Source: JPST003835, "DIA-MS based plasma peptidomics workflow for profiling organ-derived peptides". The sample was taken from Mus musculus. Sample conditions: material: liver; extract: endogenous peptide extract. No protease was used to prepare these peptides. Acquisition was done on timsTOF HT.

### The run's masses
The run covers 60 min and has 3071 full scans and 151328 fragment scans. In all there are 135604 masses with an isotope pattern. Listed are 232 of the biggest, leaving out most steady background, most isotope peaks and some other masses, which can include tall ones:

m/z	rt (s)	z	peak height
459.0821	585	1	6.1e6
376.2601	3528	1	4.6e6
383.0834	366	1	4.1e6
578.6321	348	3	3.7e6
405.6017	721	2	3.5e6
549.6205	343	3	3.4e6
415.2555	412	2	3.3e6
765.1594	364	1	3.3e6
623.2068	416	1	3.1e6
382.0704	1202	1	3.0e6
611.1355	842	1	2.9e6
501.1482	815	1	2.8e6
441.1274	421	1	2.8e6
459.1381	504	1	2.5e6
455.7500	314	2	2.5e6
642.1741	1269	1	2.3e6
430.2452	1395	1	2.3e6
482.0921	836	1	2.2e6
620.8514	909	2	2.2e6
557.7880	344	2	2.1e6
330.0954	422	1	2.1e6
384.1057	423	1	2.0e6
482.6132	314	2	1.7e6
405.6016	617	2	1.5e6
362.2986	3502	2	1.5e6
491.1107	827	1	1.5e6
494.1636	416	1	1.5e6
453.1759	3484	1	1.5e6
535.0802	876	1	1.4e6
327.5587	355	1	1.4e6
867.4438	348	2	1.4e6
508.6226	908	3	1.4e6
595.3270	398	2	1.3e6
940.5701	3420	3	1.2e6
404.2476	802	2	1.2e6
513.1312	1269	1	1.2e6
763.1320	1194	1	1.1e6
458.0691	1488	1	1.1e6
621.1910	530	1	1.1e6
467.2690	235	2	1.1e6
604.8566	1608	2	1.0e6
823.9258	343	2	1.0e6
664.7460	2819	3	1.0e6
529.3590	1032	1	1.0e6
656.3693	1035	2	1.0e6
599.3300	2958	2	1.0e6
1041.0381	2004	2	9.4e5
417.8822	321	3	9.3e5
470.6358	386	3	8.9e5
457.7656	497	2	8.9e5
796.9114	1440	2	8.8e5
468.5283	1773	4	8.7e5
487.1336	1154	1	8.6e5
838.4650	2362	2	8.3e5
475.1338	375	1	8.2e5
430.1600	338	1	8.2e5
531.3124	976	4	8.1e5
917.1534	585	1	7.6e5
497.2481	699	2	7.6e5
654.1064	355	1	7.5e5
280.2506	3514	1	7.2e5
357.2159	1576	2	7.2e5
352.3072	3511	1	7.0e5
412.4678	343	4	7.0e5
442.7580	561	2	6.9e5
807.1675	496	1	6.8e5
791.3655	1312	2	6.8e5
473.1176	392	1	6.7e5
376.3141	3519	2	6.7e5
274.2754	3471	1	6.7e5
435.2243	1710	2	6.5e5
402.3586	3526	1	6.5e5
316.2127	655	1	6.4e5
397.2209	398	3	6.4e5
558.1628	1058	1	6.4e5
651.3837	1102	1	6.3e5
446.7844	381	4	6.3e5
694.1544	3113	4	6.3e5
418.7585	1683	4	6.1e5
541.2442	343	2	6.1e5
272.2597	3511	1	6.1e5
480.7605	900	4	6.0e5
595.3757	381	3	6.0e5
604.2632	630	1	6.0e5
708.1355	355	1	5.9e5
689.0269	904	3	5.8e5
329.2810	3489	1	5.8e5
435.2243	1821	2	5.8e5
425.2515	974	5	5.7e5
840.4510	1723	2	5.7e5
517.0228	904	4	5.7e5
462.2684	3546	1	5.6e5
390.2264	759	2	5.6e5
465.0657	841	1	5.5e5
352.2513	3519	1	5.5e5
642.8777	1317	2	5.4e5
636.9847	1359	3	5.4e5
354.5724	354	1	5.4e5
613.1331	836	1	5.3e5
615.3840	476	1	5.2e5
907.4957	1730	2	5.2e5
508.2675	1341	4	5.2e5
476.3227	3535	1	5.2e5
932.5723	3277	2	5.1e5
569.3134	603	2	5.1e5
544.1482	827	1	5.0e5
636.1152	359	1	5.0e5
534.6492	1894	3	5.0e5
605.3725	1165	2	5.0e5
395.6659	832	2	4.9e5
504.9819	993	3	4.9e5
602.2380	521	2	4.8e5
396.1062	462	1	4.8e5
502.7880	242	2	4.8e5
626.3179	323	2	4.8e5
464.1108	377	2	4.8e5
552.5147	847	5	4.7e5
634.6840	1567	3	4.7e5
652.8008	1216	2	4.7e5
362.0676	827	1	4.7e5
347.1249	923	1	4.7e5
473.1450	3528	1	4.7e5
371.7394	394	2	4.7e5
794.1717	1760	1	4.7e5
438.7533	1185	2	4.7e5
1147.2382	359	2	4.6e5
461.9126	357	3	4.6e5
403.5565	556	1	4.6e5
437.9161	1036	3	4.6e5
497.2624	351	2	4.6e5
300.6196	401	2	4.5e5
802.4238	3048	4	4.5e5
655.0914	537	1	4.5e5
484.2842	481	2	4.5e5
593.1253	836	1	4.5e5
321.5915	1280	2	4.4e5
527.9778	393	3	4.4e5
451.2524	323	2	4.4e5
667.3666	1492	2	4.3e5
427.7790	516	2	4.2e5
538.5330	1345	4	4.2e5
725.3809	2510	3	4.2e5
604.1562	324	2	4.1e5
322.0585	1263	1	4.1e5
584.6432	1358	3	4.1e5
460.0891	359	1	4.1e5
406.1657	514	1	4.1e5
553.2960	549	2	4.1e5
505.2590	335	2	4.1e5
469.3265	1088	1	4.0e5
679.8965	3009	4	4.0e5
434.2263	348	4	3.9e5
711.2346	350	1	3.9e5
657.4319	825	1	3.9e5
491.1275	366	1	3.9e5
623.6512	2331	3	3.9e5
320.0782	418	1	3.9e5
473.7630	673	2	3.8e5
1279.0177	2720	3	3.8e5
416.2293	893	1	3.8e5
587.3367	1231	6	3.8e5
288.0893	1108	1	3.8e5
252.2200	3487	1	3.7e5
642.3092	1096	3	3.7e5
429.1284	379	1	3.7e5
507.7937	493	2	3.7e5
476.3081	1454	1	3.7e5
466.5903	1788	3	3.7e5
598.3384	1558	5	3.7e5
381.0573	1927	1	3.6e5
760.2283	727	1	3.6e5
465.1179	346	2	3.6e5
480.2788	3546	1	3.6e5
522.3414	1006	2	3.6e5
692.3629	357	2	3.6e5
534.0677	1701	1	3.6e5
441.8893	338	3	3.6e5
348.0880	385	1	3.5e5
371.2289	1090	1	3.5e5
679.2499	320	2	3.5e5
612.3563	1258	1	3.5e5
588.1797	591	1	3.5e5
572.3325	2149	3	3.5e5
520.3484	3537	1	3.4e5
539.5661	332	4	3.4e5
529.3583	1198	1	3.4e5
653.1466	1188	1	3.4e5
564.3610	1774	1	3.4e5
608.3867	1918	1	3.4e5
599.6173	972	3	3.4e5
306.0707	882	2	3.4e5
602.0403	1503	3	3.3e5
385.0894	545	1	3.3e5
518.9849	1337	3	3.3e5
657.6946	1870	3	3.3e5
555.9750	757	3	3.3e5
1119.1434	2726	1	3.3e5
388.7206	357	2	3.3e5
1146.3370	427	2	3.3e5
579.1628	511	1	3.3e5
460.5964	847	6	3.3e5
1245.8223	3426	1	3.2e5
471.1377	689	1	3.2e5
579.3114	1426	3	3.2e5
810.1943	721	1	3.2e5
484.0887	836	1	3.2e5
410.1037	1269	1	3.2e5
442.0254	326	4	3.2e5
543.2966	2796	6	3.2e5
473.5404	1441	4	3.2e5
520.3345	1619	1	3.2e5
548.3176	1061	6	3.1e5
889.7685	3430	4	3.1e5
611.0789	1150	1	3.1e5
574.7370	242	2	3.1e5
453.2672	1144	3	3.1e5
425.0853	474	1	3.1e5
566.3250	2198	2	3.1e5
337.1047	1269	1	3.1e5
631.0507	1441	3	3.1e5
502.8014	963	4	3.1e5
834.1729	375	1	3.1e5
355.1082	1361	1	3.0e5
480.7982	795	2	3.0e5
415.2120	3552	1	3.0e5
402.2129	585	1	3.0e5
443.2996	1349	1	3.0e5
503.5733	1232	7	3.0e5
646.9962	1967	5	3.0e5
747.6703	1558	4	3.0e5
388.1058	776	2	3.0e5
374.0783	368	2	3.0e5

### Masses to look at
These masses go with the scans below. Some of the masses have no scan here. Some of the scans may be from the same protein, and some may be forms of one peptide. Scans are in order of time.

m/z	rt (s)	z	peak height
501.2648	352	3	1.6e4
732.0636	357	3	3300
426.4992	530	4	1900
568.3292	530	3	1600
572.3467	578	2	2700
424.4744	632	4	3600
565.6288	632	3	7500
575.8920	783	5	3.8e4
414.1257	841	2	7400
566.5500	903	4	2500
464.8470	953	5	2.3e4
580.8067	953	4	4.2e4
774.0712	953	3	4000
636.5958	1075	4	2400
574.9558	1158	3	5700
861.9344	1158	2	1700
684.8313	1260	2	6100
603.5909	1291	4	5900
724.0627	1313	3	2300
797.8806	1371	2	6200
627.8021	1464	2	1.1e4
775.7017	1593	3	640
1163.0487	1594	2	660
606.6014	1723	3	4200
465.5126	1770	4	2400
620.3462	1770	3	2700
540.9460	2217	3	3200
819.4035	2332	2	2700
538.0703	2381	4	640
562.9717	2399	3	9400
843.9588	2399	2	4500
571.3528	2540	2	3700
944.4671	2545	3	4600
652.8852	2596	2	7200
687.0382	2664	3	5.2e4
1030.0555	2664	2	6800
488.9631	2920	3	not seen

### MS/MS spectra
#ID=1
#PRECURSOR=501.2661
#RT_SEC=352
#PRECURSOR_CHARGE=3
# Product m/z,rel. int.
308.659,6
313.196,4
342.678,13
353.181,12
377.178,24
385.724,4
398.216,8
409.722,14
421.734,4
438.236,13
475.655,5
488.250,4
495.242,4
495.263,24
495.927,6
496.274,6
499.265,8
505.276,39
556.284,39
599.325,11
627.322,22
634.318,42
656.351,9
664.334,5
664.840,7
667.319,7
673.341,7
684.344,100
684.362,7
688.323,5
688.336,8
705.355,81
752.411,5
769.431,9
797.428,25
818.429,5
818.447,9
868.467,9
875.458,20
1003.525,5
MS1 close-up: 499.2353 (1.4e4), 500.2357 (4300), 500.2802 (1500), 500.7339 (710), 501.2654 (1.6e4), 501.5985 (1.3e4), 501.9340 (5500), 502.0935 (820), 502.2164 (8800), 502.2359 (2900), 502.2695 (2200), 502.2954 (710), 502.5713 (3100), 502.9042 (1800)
Identified fragments:
  377.178 y3 +SDR
  505.276 y4 +K
  634.318 y5 +E
  705.355 y6 +A
  353.181 y6++
  818.429 y7 +L
  409.722 y7++
  875.458 y8 +G
  438.236 y8++
  1003.525 y10 +GA
  673.341 y14++
  398.216 b4
  499.265 b5 +T
  556.284 b6 +G
  627.322 b7 +A
  684.344 b8 +G
  342.678 b8++
  797.428 b9 +L
  868.467 b10 +A
  664.334 b14++
  488.250 y4-NH3
  308.659 y5-H2O++
  688.323 y6-NH3
  667.319 b8-NH3
  313.196 a3
  599.325 a7
  656.351 a8
  769.431 a9
  495.263 prec-H2O+++
  664.840 b14++ iso1
Peptide matches:
* RSPGTGAGLAEKSDR (firm, 99%)

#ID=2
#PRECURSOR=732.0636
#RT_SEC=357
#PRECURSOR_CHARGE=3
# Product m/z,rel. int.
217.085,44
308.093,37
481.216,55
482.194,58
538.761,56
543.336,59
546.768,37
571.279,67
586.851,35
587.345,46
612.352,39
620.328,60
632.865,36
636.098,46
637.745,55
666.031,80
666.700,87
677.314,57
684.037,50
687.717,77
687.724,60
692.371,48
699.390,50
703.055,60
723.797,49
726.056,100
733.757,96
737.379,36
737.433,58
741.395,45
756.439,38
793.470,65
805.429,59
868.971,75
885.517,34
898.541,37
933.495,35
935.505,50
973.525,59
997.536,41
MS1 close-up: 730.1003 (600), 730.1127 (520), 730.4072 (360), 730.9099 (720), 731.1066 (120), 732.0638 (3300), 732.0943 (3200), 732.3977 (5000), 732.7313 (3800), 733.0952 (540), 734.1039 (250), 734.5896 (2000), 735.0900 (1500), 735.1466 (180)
Identified fragments:
  737.379 y6
  868.971 y15++
  933.495 y16++ +E
  997.536 y17++ +K
  703.055 y18+++ +I
  546.768 y10-H2O++
  726.056 prec-H2O+++
Peptide matches:
* SIKEKEIQKSQSAKKPYSD (tentative, 60%)

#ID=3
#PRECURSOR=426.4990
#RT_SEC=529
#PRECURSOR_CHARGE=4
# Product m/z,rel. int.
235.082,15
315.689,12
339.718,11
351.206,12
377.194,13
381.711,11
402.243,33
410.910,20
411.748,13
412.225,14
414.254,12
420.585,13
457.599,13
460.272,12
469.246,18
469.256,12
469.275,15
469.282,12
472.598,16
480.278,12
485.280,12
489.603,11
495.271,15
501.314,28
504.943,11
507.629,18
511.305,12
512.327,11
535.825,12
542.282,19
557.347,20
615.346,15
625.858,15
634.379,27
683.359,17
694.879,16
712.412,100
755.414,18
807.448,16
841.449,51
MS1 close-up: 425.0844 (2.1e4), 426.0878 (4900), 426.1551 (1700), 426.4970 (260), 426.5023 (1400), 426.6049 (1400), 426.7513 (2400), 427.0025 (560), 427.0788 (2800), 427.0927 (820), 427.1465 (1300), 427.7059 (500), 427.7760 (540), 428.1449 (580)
Identified fragments:
  402.243 y4
  501.314 y5 +V
  615.346 y6 +N
  712.412 y7 +P
  841.449 y8 +E
  485.280 y9++ +K
  634.379 y12++ +GLK
  412.225 y8-H2O++
  625.858 y12-NH3++
Peptide matches:
* ALNHGLKKEPNVARVG (good, 90%)

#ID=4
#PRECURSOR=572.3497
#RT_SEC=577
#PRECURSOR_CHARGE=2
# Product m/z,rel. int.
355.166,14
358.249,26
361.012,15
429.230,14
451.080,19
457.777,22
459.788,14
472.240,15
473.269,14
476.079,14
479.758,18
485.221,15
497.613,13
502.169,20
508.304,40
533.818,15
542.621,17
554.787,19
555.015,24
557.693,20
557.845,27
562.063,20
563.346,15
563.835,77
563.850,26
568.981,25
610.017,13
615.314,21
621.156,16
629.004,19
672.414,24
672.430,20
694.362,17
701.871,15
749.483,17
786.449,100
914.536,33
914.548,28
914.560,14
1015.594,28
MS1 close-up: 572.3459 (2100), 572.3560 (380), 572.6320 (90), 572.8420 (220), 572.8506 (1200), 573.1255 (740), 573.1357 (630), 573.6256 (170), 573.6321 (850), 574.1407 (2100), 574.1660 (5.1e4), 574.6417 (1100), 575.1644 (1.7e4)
Identified fragments:
  786.449 y7
  914.536 y8 +K
  457.777 y8++
  1015.594 y9 +T
  508.304 y9++
  358.249 b3 +KTK
  473.269 b4 +D
  563.346 prec-H2O++
  563.835 prec-NH3++
Peptide matches:
* KTKDIVNGLR (good, 90%)

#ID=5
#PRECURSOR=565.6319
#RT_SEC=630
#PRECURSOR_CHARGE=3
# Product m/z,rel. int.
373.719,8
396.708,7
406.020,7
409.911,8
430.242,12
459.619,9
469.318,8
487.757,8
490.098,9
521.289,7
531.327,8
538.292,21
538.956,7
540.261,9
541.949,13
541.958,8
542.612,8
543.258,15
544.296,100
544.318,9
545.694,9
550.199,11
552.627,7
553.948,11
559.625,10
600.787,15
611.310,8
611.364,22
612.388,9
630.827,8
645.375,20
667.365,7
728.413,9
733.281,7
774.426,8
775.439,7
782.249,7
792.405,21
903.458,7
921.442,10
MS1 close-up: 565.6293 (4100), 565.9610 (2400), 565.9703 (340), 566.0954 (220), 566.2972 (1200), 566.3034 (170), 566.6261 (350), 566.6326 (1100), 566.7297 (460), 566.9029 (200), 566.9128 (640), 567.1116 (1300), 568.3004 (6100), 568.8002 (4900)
Identified fragments:
  430.242 y4
  645.375 y6 +SK
  792.405 y7 +M[+15.9949]
  396.708 y7++
  921.442 y8 +E
  611.364 b6
  774.426 b7 +Y
  903.458 b8 +E
  544.296 prec-CH4SO+++
  559.625 prec-H2O+++
Peptide matches:
* GGRLINYEM[+15.9949]SKRPSA (good, 90%)

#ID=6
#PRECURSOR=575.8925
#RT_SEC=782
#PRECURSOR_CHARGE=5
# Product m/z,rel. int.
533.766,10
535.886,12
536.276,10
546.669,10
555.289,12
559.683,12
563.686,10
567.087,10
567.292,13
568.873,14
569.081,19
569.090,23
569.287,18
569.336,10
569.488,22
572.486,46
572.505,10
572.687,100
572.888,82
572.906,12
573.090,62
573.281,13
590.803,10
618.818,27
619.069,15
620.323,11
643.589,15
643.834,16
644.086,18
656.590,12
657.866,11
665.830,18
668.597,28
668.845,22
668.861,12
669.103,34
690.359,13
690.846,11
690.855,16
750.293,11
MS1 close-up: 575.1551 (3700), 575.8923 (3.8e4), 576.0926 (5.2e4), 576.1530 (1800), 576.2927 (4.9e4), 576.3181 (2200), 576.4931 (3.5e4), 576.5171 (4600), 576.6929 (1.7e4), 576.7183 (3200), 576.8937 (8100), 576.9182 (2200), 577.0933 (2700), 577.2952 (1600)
Identified fragments: -
Peptide matches: none found

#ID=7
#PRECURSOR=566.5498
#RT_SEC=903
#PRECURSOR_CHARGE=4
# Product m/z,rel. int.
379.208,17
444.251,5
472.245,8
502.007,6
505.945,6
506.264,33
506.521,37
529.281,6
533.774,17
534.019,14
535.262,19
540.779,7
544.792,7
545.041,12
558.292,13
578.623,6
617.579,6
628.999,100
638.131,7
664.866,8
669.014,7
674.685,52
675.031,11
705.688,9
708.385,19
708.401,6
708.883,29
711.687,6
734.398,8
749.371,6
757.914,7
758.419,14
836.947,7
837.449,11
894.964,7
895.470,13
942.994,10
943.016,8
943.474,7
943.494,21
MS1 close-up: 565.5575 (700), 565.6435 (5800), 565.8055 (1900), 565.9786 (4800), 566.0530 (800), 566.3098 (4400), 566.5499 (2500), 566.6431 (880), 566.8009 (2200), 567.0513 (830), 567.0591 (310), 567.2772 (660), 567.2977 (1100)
Identified fragments:
  535.262 y4
  734.398 y6 +AK
  664.866 y10++
  708.385 y11++ +S
  757.914 y12++ +V
  529.281 y13+++ +A
  836.947 y14++ +S
  558.292 y14+++
  942.994 y16++ +PD
  628.999 y16+++
  674.685 y17+++ +H
  506.264 y17++++
  379.208 b3 +IQH
  749.371 b7
  708.883 y11++ iso1
  837.449 y14++ iso1
  943.494 y16++ iso1
Peptide matches:
* IQHPDSAVSFRYKAKSWRS (firm, 99%)

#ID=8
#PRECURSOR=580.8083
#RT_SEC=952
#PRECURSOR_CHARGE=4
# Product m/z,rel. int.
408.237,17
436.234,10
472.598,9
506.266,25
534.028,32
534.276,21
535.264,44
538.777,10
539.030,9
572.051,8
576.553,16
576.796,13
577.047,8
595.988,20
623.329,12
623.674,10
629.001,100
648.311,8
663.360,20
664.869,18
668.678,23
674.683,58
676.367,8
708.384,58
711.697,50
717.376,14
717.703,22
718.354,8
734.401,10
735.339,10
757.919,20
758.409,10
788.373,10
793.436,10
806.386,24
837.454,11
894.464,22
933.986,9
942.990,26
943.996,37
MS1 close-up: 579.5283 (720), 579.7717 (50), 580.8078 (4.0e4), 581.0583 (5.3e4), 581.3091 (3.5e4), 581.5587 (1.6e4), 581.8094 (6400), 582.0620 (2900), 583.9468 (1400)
Relative to scan 7, this peptide measures about 57.03 Da heavier. Recurring here: scan 7's y6, y10++, y11++, y12++, y16++, y16+++, y17+++ and y17++++. Moved by the same mass: scan 7's b3 to 436.234 (b4 here), b7 to 806.386 (b8 here).
Identified fragments:
  535.264 y4
  663.360 y5 +K
  734.401 y6 +A
  664.869 y10++
  708.384 y11++ +S
  472.598 y11+++
  757.919 y12++ +V
  793.436 y13++ +A
  894.464 y15++ +DS
  942.990 y16++ +P
  629.001 y16+++
  674.683 y17+++ +H
  506.266 y17++++
  717.376 y18+++ +Q
  436.234 b4
  648.311 b6 +PD
  735.339 b7 +S
  806.386 b8 +A
  595.988 b16+++
  933.986 y16-H2O++
  788.373 b8-H2O
  408.237 a4
  576.553 prec-NH3++++
Peptide matches:
* GIQHPDSAVSFRYKAKSWRS (firm, 99%)

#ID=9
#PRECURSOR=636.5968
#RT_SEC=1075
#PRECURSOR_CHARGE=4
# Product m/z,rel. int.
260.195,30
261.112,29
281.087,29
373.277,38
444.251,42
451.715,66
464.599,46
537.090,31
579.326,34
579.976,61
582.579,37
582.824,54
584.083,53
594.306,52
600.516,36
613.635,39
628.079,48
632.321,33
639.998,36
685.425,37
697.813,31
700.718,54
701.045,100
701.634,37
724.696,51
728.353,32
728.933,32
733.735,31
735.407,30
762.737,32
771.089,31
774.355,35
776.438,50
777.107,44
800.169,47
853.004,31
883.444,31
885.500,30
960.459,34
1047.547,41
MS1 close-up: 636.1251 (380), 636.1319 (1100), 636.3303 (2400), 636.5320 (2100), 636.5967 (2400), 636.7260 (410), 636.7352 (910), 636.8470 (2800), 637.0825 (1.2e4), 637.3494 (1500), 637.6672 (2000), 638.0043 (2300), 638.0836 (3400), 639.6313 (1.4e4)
Identified fragments:
  260.195 y2 +LK
  373.277 y3 +L
  685.425 y11++
  728.933 y12++ +S
  885.500 y15++ +QGQ
  700.718 y18+++ +AQM
  733.735 y19+++ +V
  776.438 y20+++ +K
  582.579 y20++++
  444.251 b4
  451.715 b8++
Peptide matches:
* SEKVAQMQGQSKIVQERQDLLK (good, 90%)

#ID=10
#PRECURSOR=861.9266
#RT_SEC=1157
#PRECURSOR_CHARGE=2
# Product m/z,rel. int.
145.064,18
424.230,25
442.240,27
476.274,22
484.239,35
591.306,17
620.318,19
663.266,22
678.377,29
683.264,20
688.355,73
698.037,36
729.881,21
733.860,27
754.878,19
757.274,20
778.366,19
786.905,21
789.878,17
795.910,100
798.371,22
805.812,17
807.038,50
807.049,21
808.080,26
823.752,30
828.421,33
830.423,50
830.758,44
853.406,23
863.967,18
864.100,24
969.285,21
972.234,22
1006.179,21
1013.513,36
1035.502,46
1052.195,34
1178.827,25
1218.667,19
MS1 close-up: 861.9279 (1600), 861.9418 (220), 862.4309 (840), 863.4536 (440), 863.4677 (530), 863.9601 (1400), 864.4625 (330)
Identified fragments:
  476.274 y4
  591.306 y5 +D
  688.355 y6 +P
  1013.513 y9 +PEV
  620.318 y11++ +PE
  484.239 b4
  1035.502 b9
  786.905 b14-NH3++
  853.406 prec-NH3++
Peptide matches:
* KEPEPEPEVPDTKLD (good, 90%)

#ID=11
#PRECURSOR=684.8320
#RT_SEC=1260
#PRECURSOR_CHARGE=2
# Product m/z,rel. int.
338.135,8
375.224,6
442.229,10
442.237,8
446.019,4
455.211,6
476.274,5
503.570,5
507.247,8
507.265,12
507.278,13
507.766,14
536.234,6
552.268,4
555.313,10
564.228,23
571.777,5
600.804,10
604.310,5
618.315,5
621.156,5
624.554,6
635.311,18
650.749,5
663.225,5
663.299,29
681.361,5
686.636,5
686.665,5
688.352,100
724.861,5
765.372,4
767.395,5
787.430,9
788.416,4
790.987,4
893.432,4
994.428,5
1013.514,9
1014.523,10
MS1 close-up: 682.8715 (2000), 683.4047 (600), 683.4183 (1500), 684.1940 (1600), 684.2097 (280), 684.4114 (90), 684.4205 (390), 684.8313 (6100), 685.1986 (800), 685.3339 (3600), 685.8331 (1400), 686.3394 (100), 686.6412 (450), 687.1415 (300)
Compared with scan 10, this peptide measures about 354.19 Da lighter. Recurring here: scan 10's y4, y6 and y9.
Identified fragments:
  375.224 y3 +KLD
  476.274 y4 +T
  688.352 y6 +PD
  787.430 y7 +V
  1013.514 y9 +PE
  507.265 y9++
  571.777 y10++ +E
  994.428 b9
  618.315 b11++ +KL
  338.135 b3-H2O
  564.228 b5-H2O
  663.299 b6-H2O
  442.229 internal PDTK
  455.211 internal EPEV
  552.268 internal PEPEV
  555.313 internal PDTKL
  507.766 y9++ iso1
  1014.523 y9 iso1
Peptide matches:
* EPEPEVPDTKLD (firm, 99%)

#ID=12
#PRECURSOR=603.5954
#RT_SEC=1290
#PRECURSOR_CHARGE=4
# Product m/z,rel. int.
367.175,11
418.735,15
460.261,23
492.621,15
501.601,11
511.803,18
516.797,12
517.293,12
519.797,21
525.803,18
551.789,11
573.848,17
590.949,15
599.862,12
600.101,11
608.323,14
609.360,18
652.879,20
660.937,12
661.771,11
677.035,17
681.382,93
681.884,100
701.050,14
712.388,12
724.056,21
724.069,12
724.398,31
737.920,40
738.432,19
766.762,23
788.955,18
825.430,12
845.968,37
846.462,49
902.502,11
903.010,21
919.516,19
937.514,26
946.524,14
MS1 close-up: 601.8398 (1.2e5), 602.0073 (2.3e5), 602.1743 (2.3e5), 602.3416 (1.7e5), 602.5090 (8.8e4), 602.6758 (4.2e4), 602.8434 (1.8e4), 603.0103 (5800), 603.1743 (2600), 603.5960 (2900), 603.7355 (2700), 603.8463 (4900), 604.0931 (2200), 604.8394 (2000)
Identified fragments:
  573.848 y10++
  609.360 y11++ +A
  652.879 y12++ +S
  681.382 y13++ +G
  737.920 y14++ +L
  845.968 y16++ +DT
  902.502 y17++ +I
  724.056 y21+++
  766.762 y22+++ +K
  418.735 b8++
  937.514 b9 +T
  525.803 b10++ +L
  712.388 b15++
  919.516 b9-H2O
  460.261 b9-H2O++
  516.797 b10-H2O++
  517.293 b10-NH3++
  367.175 internal AAHS
  681.884 y13++ iso1
  846.462 y16++ iso1
  903.010 y17++ iso1
Peptide matches:
* LKAAHSIDTLGSASARKEIAMIK (firm, 99%)

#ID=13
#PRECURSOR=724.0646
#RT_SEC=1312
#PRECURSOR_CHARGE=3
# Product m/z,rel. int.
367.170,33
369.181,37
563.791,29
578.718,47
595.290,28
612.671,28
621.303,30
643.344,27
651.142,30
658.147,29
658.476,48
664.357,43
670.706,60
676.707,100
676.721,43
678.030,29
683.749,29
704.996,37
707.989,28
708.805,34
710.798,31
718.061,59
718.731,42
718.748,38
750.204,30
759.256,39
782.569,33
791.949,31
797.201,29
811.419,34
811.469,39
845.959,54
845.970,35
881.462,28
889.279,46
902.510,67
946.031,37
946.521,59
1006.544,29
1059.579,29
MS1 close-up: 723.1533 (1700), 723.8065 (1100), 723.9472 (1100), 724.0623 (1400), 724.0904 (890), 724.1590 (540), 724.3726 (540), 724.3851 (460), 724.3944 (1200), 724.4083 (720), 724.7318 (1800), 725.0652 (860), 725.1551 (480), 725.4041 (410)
Identified fragments:
  845.959 y16++
  902.510 y17++ +I
  946.031 y18++ +S
  676.707 y19+++ +H
  367.170 b4
  595.290 b6 +ID
  881.462 b18-H2O++
  718.061 prec-H2O+++
Peptide matches:
* AAHSIDTLGSASARKEIAMIK (tentative, 60%)

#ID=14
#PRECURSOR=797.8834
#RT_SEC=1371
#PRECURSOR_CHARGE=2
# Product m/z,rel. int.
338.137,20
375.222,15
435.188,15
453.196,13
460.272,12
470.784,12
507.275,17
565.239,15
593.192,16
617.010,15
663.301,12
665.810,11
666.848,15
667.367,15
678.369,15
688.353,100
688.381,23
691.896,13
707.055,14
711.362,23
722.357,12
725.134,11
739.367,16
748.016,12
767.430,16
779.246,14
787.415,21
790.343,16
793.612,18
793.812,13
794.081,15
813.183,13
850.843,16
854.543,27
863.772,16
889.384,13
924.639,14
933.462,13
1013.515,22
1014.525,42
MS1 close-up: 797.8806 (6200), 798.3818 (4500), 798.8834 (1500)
Against scan 11, the neutral mass is about 226.10 Da heavier. The peaks in common include scan 11's y3, y6, y7 and y9.
Identified fragments:
  375.222 y3 +KLD
  688.353 y6 +PDT
  787.415 y7 +V
  1013.515 y9 +PE
  453.196 b4
  338.137 b3-H2O
  435.188 b4-H2O
  889.384 b8-H2O
  665.810 b12-H2O++
  722.357 b13-H2O++
Peptide matches:
* EPEPEPEVPDTKLD (good, 90%)

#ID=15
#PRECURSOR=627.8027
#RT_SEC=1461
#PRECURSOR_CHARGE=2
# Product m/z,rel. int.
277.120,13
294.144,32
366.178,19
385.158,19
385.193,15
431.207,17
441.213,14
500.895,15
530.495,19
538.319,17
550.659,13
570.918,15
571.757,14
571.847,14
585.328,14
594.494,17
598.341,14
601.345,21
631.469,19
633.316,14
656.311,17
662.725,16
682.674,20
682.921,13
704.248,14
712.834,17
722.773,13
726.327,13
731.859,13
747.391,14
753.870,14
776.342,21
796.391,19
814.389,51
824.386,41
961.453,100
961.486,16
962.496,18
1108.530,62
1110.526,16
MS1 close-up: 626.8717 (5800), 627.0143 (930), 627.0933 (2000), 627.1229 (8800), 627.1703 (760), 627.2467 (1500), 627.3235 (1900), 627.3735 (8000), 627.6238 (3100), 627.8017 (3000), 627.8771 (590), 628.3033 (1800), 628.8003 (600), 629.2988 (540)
Identified fragments:
  294.144 y2 +FQ
  441.213 y3 +F
  824.386 y7
  431.207 b4
  656.311 b6 +PQ
  814.389 b8 +SA
  961.453 b9 +F
  1108.530 b10 +F
  277.120 y2-NH3
  726.327 b7-NH3
  366.178 internal AFF
Peptide matches:
* GKMNPQSAFFQ (good, 90%)

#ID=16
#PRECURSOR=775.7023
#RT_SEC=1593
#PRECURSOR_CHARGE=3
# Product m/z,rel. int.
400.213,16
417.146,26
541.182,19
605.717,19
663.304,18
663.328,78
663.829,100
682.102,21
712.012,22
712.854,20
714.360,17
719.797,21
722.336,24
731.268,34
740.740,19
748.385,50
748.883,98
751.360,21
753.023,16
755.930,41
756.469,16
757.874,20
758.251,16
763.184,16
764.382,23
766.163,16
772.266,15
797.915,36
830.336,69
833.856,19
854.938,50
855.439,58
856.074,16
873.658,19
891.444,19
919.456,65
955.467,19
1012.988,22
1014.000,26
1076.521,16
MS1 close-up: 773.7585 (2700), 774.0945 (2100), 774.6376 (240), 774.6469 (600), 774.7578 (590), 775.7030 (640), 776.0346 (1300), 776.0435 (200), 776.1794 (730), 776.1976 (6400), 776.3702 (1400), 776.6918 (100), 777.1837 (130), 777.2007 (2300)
Identified fragments:
  663.328 y12++
  748.385 y14++ +AV
  797.915 y15++ +V
  854.938 y16++ +N
  919.456 y17++ +E
  1076.521 y20++ +QDA
  417.146 b3 +[+42.0106]-MQD
  731.268 b6 +AEN
  830.336 b7 +V
  663.829 y12++ iso1
  855.439 y16++ iso1
Peptide matches:
* [+42.0106]-MQDAENVAVPEAAEERAEPAR (good, 90%)

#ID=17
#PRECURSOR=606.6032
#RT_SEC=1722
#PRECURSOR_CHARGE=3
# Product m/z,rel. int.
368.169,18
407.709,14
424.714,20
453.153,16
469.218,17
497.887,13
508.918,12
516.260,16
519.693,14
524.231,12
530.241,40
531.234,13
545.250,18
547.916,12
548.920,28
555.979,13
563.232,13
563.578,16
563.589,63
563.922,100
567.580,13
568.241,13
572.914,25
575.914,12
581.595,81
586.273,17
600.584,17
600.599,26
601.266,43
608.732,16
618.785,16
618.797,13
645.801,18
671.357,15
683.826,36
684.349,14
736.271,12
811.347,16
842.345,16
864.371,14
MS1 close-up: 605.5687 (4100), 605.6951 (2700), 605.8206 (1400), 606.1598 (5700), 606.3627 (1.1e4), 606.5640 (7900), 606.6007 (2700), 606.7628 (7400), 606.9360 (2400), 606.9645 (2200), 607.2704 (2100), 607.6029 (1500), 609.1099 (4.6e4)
Identified fragments:
  864.371 y8
  600.599 prec-H2O+++
Peptide matches:
* PTGSNPSPESEGSM[+15.9949]VPTQ (tentative, 60%)

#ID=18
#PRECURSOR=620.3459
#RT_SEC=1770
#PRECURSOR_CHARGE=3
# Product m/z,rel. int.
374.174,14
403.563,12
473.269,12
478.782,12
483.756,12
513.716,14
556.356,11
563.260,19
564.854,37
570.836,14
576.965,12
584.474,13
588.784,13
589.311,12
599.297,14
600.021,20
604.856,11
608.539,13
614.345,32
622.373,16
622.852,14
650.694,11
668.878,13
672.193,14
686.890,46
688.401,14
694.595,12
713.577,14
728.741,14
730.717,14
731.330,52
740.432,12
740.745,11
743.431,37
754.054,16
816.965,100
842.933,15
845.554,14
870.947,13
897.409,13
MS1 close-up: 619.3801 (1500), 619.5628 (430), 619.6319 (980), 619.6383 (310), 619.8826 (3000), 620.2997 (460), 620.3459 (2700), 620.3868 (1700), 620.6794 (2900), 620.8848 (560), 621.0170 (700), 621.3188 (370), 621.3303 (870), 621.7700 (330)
Identified fragments:
  845.554 y7
  564.854 y10++ +PSV
  622.373 y11++ +D
  686.890 y12++ +E
  743.431 y13++ +L
  816.965 y14++ +F
  374.174 b3 +PEF
  731.330 b6 +LED
  897.409 b8-H2O
  614.345 prec-H2O+++
Peptide matches:
* PEFLEDPSVLTKDKLK (good, 90%)

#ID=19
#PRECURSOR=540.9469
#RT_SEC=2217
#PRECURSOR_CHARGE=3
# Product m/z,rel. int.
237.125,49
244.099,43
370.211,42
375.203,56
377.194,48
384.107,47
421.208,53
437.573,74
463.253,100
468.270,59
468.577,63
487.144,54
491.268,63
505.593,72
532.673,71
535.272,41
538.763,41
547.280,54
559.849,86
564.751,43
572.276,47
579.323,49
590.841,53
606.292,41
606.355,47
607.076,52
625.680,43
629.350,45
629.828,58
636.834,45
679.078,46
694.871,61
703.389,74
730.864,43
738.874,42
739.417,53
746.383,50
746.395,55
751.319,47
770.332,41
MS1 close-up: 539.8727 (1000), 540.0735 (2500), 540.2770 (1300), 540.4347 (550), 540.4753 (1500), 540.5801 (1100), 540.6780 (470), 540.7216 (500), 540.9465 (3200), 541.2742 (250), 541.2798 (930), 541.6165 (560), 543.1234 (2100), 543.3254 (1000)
Identified fragments:
  237.125 y2 +FA
  739.417 y6
  370.211 y6++
  746.395 y12++
  751.319 b6-H2O
  535.272 prec-NH3+++
Peptide matches:
* [+42.0106]-SNMEKHLFNLKFA (good, 90%)

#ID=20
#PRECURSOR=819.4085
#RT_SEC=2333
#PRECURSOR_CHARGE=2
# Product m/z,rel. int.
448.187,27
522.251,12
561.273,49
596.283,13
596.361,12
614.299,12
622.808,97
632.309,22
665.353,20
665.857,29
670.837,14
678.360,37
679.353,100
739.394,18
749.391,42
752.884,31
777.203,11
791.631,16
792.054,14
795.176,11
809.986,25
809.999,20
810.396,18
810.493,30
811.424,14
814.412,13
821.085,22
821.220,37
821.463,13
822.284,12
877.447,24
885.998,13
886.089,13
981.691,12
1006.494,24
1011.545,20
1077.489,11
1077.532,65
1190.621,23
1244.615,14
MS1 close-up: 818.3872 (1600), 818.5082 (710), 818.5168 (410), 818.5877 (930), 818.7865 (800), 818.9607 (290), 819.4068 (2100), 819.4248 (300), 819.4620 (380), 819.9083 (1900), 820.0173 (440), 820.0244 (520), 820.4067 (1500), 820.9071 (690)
Identified fragments:
  522.251 y4
  678.360 y5 +R
  749.391 y6 +A
  877.447 y7 +Q
  1006.494 y8 +E
  1077.532 y9 +A
  1190.621 y10 +L
  448.187 b5
  561.273 b6 +L
  632.309 b7 +A
  1244.615 b12
  622.808 b12++
  679.353 b13++ +L
  752.884 b14++ +F
  614.299 b7-H2O
  670.837 b13-NH3++
  810.396 prec-H2O++
Peptide matches:
* TSGMALAEQARQLFD (firm, 99%)

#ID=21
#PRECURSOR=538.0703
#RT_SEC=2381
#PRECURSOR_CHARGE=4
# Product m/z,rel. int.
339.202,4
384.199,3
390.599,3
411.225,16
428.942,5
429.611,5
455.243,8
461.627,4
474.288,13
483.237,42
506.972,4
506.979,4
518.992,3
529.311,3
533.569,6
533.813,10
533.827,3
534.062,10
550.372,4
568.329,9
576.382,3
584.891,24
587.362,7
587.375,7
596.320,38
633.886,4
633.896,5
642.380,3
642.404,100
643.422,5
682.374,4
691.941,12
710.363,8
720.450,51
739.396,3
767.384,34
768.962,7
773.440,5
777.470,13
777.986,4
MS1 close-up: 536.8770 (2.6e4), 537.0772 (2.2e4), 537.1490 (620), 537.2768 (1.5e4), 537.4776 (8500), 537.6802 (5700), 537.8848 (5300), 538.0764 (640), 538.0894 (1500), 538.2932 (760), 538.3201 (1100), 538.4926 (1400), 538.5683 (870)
Identified fragments:
  474.288 y3 +WLR
  587.362 y4 +L
  584.891 y9++
  642.404 y10++ +D
  691.941 y11++ +V
  461.627 y11+++
  720.450 y12++ +G
  777.470 y13++ +N
  483.237 b3 +RYY
  596.320 b4 +L
  710.363 b5 +N
  767.384 b6 +G
  384.199 b6++
  576.382 y9-NH3++
  633.886 y10-NH3++
  768.962 y13-NH3++
  773.440 b13-NH3++
  455.243 a3
  568.329 a4
  682.374 a5
  739.396 a6
  533.569 prec-H2O++++
  533.813 prec-NH3++++
  534.062 prec-NH3++++ iso1
Peptide matches:
* RYYLNGVDALRLKLWLR (firm, 99%)

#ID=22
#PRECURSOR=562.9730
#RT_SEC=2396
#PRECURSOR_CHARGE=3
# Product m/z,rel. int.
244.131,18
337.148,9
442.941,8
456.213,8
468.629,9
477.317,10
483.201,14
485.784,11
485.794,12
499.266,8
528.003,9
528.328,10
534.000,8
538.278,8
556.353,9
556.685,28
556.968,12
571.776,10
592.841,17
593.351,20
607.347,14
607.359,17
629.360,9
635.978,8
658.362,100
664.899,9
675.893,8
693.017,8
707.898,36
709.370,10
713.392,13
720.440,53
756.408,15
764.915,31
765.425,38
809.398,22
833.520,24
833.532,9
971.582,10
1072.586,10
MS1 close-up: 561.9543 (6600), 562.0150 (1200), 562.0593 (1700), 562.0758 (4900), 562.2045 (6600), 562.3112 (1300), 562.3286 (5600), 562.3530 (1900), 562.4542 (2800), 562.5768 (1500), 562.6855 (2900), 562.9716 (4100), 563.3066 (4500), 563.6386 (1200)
Identified fragments:
  244.131 y2 +PQ
  607.359 y5 +ILH
  720.440 y6 +L
  833.520 y7 +L
  485.794 y8++ +H
  592.841 y10++ +DV
  658.362 y11++ +M
  707.898 y12++ +V
  764.915 y13++ +N
  756.408 y13-NH3++
  713.392 b13-H2O++
  556.968 prec-H2O+++
  477.317 internal HLLI
  483.201 internal MDVH
Peptide matches:
* GTNVMDVHLLILHPQ (firm, 99%)

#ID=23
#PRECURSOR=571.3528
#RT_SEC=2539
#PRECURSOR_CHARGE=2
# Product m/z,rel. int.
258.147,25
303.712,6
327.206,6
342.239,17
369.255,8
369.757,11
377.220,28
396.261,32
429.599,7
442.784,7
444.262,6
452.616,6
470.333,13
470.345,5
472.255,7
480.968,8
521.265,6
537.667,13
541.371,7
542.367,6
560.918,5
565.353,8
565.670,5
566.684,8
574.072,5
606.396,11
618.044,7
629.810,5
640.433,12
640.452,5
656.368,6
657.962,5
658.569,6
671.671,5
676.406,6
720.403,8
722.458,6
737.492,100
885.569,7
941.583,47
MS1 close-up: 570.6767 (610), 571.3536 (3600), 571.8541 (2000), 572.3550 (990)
Identified fragments:
  342.239 y3 +PLL
  470.333 y4 +K
  541.371 y5 +A
  737.492 y7 +PV
  442.784 y8++ +F
  941.583 y9 +G
  258.147 b3 +SIG
  396.261 internal PVAK
  606.396 internal PVAKPL
Peptide matches:
* SIGFPVAKPLL (firm, 99%)

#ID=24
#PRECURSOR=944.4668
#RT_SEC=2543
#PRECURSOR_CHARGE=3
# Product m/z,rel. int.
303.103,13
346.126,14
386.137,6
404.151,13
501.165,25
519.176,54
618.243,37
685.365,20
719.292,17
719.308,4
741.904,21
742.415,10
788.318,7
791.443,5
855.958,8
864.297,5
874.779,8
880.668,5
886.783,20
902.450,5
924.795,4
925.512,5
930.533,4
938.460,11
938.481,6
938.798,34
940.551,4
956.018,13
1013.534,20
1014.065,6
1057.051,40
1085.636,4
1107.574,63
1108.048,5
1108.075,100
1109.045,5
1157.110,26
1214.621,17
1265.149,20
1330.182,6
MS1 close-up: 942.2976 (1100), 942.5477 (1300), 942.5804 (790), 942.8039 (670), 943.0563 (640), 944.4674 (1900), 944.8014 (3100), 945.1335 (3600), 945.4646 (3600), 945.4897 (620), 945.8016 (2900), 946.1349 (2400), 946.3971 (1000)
Identified fragments:
  685.365 y11++
  741.904 y12++ +L
  791.443 y13++ +V
  855.958 y14++ +E
  956.018 y16++ +TV
  1013.534 y17++ +D
  1057.051 y18++ +S
  1107.574 y19++ +T
  1157.110 y20++ +V
  1214.621 y21++ +D
  1265.149 y22++ +T
  886.783 y23+++ +E
  303.103 b2 +[+42.0106]-ME
  404.151 b3 +T
  519.176 b4 +D
  618.243 b5 +V
  719.292 b6 +T
  386.137 b3-H2O
  501.165 b4-H2O
  788.318 b7-H2O
  938.460 prec-H2O+++
  346.126 internal ETD
  938.798 prec-H2O+++ iso1
  1108.075 y19++ iso1
Peptide matches:
* [+42.0106]-METDVTSDTVEVLPQHKFDLRSLE (good, 90%)

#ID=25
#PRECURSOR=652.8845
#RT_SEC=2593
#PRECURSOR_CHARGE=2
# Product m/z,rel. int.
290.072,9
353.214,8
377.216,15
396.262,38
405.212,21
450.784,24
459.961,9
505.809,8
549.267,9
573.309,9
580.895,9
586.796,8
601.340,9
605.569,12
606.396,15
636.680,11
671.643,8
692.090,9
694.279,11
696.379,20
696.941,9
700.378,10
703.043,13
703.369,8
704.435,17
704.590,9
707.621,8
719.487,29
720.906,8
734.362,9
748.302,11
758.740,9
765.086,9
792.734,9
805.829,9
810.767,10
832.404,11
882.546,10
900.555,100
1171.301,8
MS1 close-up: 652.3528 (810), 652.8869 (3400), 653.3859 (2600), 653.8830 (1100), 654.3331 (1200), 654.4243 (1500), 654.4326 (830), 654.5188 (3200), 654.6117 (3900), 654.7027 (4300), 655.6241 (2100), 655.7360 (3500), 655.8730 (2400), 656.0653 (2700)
Identified fragments:
  704.435 y6
  900.555 y8 +PV
  450.784 y8++
  405.212 b4
  601.340 b6 +PV
  505.809 b10++
  396.262 internal PVAK
  606.396 internal PVAKPL
Peptide matches:
* SIGFPVAKPLLY (good, 90%)

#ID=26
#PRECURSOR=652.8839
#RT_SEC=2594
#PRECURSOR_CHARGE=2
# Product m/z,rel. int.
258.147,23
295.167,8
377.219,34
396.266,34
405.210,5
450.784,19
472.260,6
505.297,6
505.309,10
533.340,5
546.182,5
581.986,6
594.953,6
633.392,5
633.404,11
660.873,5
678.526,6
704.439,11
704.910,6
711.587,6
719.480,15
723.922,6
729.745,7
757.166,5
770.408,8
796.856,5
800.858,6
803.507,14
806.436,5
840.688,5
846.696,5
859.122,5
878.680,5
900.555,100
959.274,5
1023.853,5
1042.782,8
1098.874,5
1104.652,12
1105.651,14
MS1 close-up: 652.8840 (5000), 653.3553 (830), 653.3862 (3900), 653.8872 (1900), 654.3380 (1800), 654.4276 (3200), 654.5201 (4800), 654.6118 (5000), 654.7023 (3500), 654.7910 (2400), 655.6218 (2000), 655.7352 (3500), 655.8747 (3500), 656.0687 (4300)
Same precursor as scan 25 and at about the same time. Shared peaks include that scan's b4, y6, y8 and y8++.
Identified fragments:
  295.167 y2 +LY
  505.297 y4 +PL
  633.392 y5 +K
  704.439 y6 +A
  803.507 y7 +V
  900.555 y8 +P
  450.784 y8++
  1104.652 y10 +GF
  258.147 b3 +SIG
  405.210 b4 +F
  377.219 a4
  396.266 internal PVAK
  1105.651 y10 iso1
Peptide matches:
* SIGFPVAKPLLY (firm, 99%)

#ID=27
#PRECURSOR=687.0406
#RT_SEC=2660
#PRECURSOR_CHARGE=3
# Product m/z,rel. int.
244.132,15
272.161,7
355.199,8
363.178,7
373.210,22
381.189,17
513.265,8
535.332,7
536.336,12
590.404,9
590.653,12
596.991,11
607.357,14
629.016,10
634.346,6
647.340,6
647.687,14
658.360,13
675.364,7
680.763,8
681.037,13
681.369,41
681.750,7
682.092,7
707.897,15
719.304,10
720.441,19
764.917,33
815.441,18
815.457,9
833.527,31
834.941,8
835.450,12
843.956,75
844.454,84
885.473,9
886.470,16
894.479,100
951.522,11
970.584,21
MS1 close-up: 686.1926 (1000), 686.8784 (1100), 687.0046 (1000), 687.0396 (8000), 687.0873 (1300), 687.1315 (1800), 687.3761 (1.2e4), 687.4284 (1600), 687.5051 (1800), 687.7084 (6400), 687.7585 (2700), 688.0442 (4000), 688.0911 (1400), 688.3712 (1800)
Relative to scan 22, the neutral mass is about 372.20 Da heavier. Shared peaks include that scan's y2, y5, y6, y7, y11++, y12++ and y13++.
Identified fragments:
  244.132 y2 +PQ
  381.189 y3 +H
  607.357 y5 +IL
  720.441 y6 +L
  833.527 y7 +L
  970.584 y8 +H
  535.332 y9++ +V
  658.360 y11++ +MD
  707.897 y12++ +V
  764.917 y13++ +N
  815.441 y14++ +T
  843.956 y15++ +G
  894.479 y16++ +T
  634.346 y17+++ +L
  272.161 b3 +TGL
  373.210 b4 +T
  363.178 y3-H2O
  835.450 y15-NH3++
  885.473 y16-H2O++
  355.199 b4-H2O
  513.265 b6-H2O
  681.037 prec-H2O+++
  681.369 prec-NH3+++
  844.454 y15++ iso1
Peptide matches:
* TGLTGTNVMDVHLLILHPQ (firm, 99%)

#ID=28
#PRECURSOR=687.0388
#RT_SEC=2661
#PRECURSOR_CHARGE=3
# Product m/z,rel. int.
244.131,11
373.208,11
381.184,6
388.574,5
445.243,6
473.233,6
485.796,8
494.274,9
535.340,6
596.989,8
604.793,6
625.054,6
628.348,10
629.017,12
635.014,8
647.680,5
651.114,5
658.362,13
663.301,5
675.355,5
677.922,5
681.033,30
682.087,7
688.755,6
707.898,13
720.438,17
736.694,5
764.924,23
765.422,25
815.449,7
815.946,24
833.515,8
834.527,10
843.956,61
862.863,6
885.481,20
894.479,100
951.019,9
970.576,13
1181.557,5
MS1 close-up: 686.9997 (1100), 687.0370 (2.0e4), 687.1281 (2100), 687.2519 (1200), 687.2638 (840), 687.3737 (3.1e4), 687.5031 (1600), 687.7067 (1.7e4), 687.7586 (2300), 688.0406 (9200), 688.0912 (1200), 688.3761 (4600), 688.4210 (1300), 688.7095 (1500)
Same precursor as scan 27 and at about the same time. Recurring here: that scan's y8, y9++, y11++, y12++, y13++, y14++, y15++ and y16++.
Identified fragments:
  244.131 y2 +PQ
  381.184 y3 +H
  494.274 y4 +L
  720.438 y6 +LI
  833.515 y7 +L
  970.576 y8 +H
  485.796 y8++
  535.340 y9++ +V
  658.362 y11++ +MD
  707.898 y12++ +V
  764.924 y13++ +N
  815.449 y14++ +T
  843.956 y15++ +G
  894.479 y16++ +T
  951.019 y17++ +L
  373.208 b4
  885.481 y16-H2O++
  604.793 b12-H2O++
  681.033 prec-H2O+++
  765.422 y13++ iso1
Peptide matches:
* TGLTGTNVMDVHLLILHPQ (firm, 99%)

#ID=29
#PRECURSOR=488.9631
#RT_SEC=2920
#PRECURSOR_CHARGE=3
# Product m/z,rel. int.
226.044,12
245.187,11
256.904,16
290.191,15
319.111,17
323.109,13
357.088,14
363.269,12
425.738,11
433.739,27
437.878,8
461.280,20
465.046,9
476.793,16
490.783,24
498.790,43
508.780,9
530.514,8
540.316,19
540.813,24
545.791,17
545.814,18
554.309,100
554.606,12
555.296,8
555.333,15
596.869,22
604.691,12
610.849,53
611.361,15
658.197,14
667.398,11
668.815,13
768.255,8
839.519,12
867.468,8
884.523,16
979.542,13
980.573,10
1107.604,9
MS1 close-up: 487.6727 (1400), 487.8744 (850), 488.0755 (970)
Identified fragments:
  245.187 y2 +IL
  433.739 b7++
  979.542 b8 +L
  1107.604 b9 +Q
  554.309 b9++
  610.849 b10++ +L
  667.398 b11++ +I
  545.791 b9-NH3++
Peptide matches:
* SHVRLWSLQLIL (good, 90%)

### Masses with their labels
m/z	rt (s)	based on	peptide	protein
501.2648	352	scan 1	RSPGTGAGLAEKSDR	Gjb1
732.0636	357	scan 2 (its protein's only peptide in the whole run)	SIKEKEIQKSQSAKKPYSD (uncertain)	Gnpda1, if the peptide is right (rests on one peptide)
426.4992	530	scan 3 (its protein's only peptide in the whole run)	ALNHGLKKEPNVARVG	Smpd1 (rests on one peptide)
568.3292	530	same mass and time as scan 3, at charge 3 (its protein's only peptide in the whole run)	ALNHGLKKEPNVARVG	Smpd1 (rests on one peptide)
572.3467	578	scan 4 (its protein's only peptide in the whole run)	KTKDIVNGLR	Capzb (rests on one peptide)
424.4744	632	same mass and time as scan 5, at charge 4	GGRLINYEM[+15.9949]SKRPSA	Mpc1
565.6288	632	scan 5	GGRLINYEM[+15.9949]SKRPSA	Mpc1
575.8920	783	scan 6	unassigned	-
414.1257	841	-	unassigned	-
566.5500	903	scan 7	IQHPDSAVSFRYKAKSWRS	Cyp7b1
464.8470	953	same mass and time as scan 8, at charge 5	GIQHPDSAVSFRYKAKSWRS	Cyp7b1
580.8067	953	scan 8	GIQHPDSAVSFRYKAKSWRS	Cyp7b1
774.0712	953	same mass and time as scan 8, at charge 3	GIQHPDSAVSFRYKAKSWRS	Cyp7b1
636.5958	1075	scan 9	SEKVAQMQGQSKIVQERQDLLK	Cyp7b1
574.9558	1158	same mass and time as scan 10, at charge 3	KEPEPEPEVPDTKLD	Mrps5
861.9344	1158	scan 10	KEPEPEPEVPDTKLD	Mrps5
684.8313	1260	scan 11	EPEPEVPDTKLD	Mrps5
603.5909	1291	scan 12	LKAAHSIDTLGSASARKEIAMIK	Acad11
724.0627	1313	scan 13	AAHSIDTLGSASARKEIAMIK (uncertain)	Acad11, if the peptide is right
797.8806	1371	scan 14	EPEPEPEVPDTKLD	Mrps5
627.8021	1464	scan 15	GKMNPQSAFFQ	-
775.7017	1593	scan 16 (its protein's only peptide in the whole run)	[+42.0106]-MQDAENVAVPEAAEERAEPAR	Eif3b (rests on one peptide)
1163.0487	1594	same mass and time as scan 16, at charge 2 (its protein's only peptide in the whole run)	[+42.0106]-MQDAENVAVPEAAEERAEPAR	Eif3b (rests on one peptide)
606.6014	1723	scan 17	PTGSNPSPESEGSM[+15.9949]VPTQ (uncertain)	Eif4g1, if the peptide is right
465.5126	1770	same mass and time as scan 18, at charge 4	PEFLEDPSVLTKDKLK	Tmpo
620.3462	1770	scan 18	PEFLEDPSVLTKDKLK	Tmpo
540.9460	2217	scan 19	[+42.0106]-SNMEKHLFNLKFA	Chmp1b1 (or a close relative)
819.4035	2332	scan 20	TSGMALAEQARQLFD	Glyctk
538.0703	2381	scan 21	RYYLNGVDALRLKLWLR	Naa30
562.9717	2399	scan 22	GTNVMDVHLLILHPQ	Glyctk
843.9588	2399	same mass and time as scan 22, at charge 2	GTNVMDVHLLILHPQ	Glyctk
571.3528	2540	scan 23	SIGFPVAKPLL	Acad11
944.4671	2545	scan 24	[+42.0106]-METDVTSDTVEVLPQHKFDLRSLE	Acad11
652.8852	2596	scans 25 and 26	SIGFPVAKPLLY	Acad11
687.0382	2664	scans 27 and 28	TGLTGTNVMDVHLLILHPQ	Glyctk
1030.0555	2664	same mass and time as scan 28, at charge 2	TGLTGTNVMDVHLLILHPQ	Glyctk
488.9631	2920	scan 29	SHVRLWSLQLIL	Gjb1

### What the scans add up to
- Scans 1 and 29: 2 peptides of Gap junction beta-1 protein (Gjb1, P28230). These scans cover residues 72-83 and 265-279 of its 283 residues.
- Scans 7, 8 and 9: 3 peptides of Cytochrome P450 7B1 (Cyp7b1, Q60991). These scans cover residues 249-270 and 488-507 of its 507 residues.
- Scans 10, 11 and 14: 3 peptides of Small ribosomal subunit protein uS5m (Mrps5, Q99N87). These scans cover residues 395-409 of its 432 residues.
- Scans 12, 23, 24, 25 and 26: 4 peptides of Acyl-CoA dehydrogenase family member 11 (Acad11, Q80XL6). These scans cover residues 1-24, 94-105 and 688-710 of its 779 residues. Scan 13 may belong here too.
- Scans 20, 22, 27 and 28: 3 peptides of Glycerate kinase (Glyctk, Q8QZY2). These scans cover residues 29-43 and 505-523 of its 523 residues.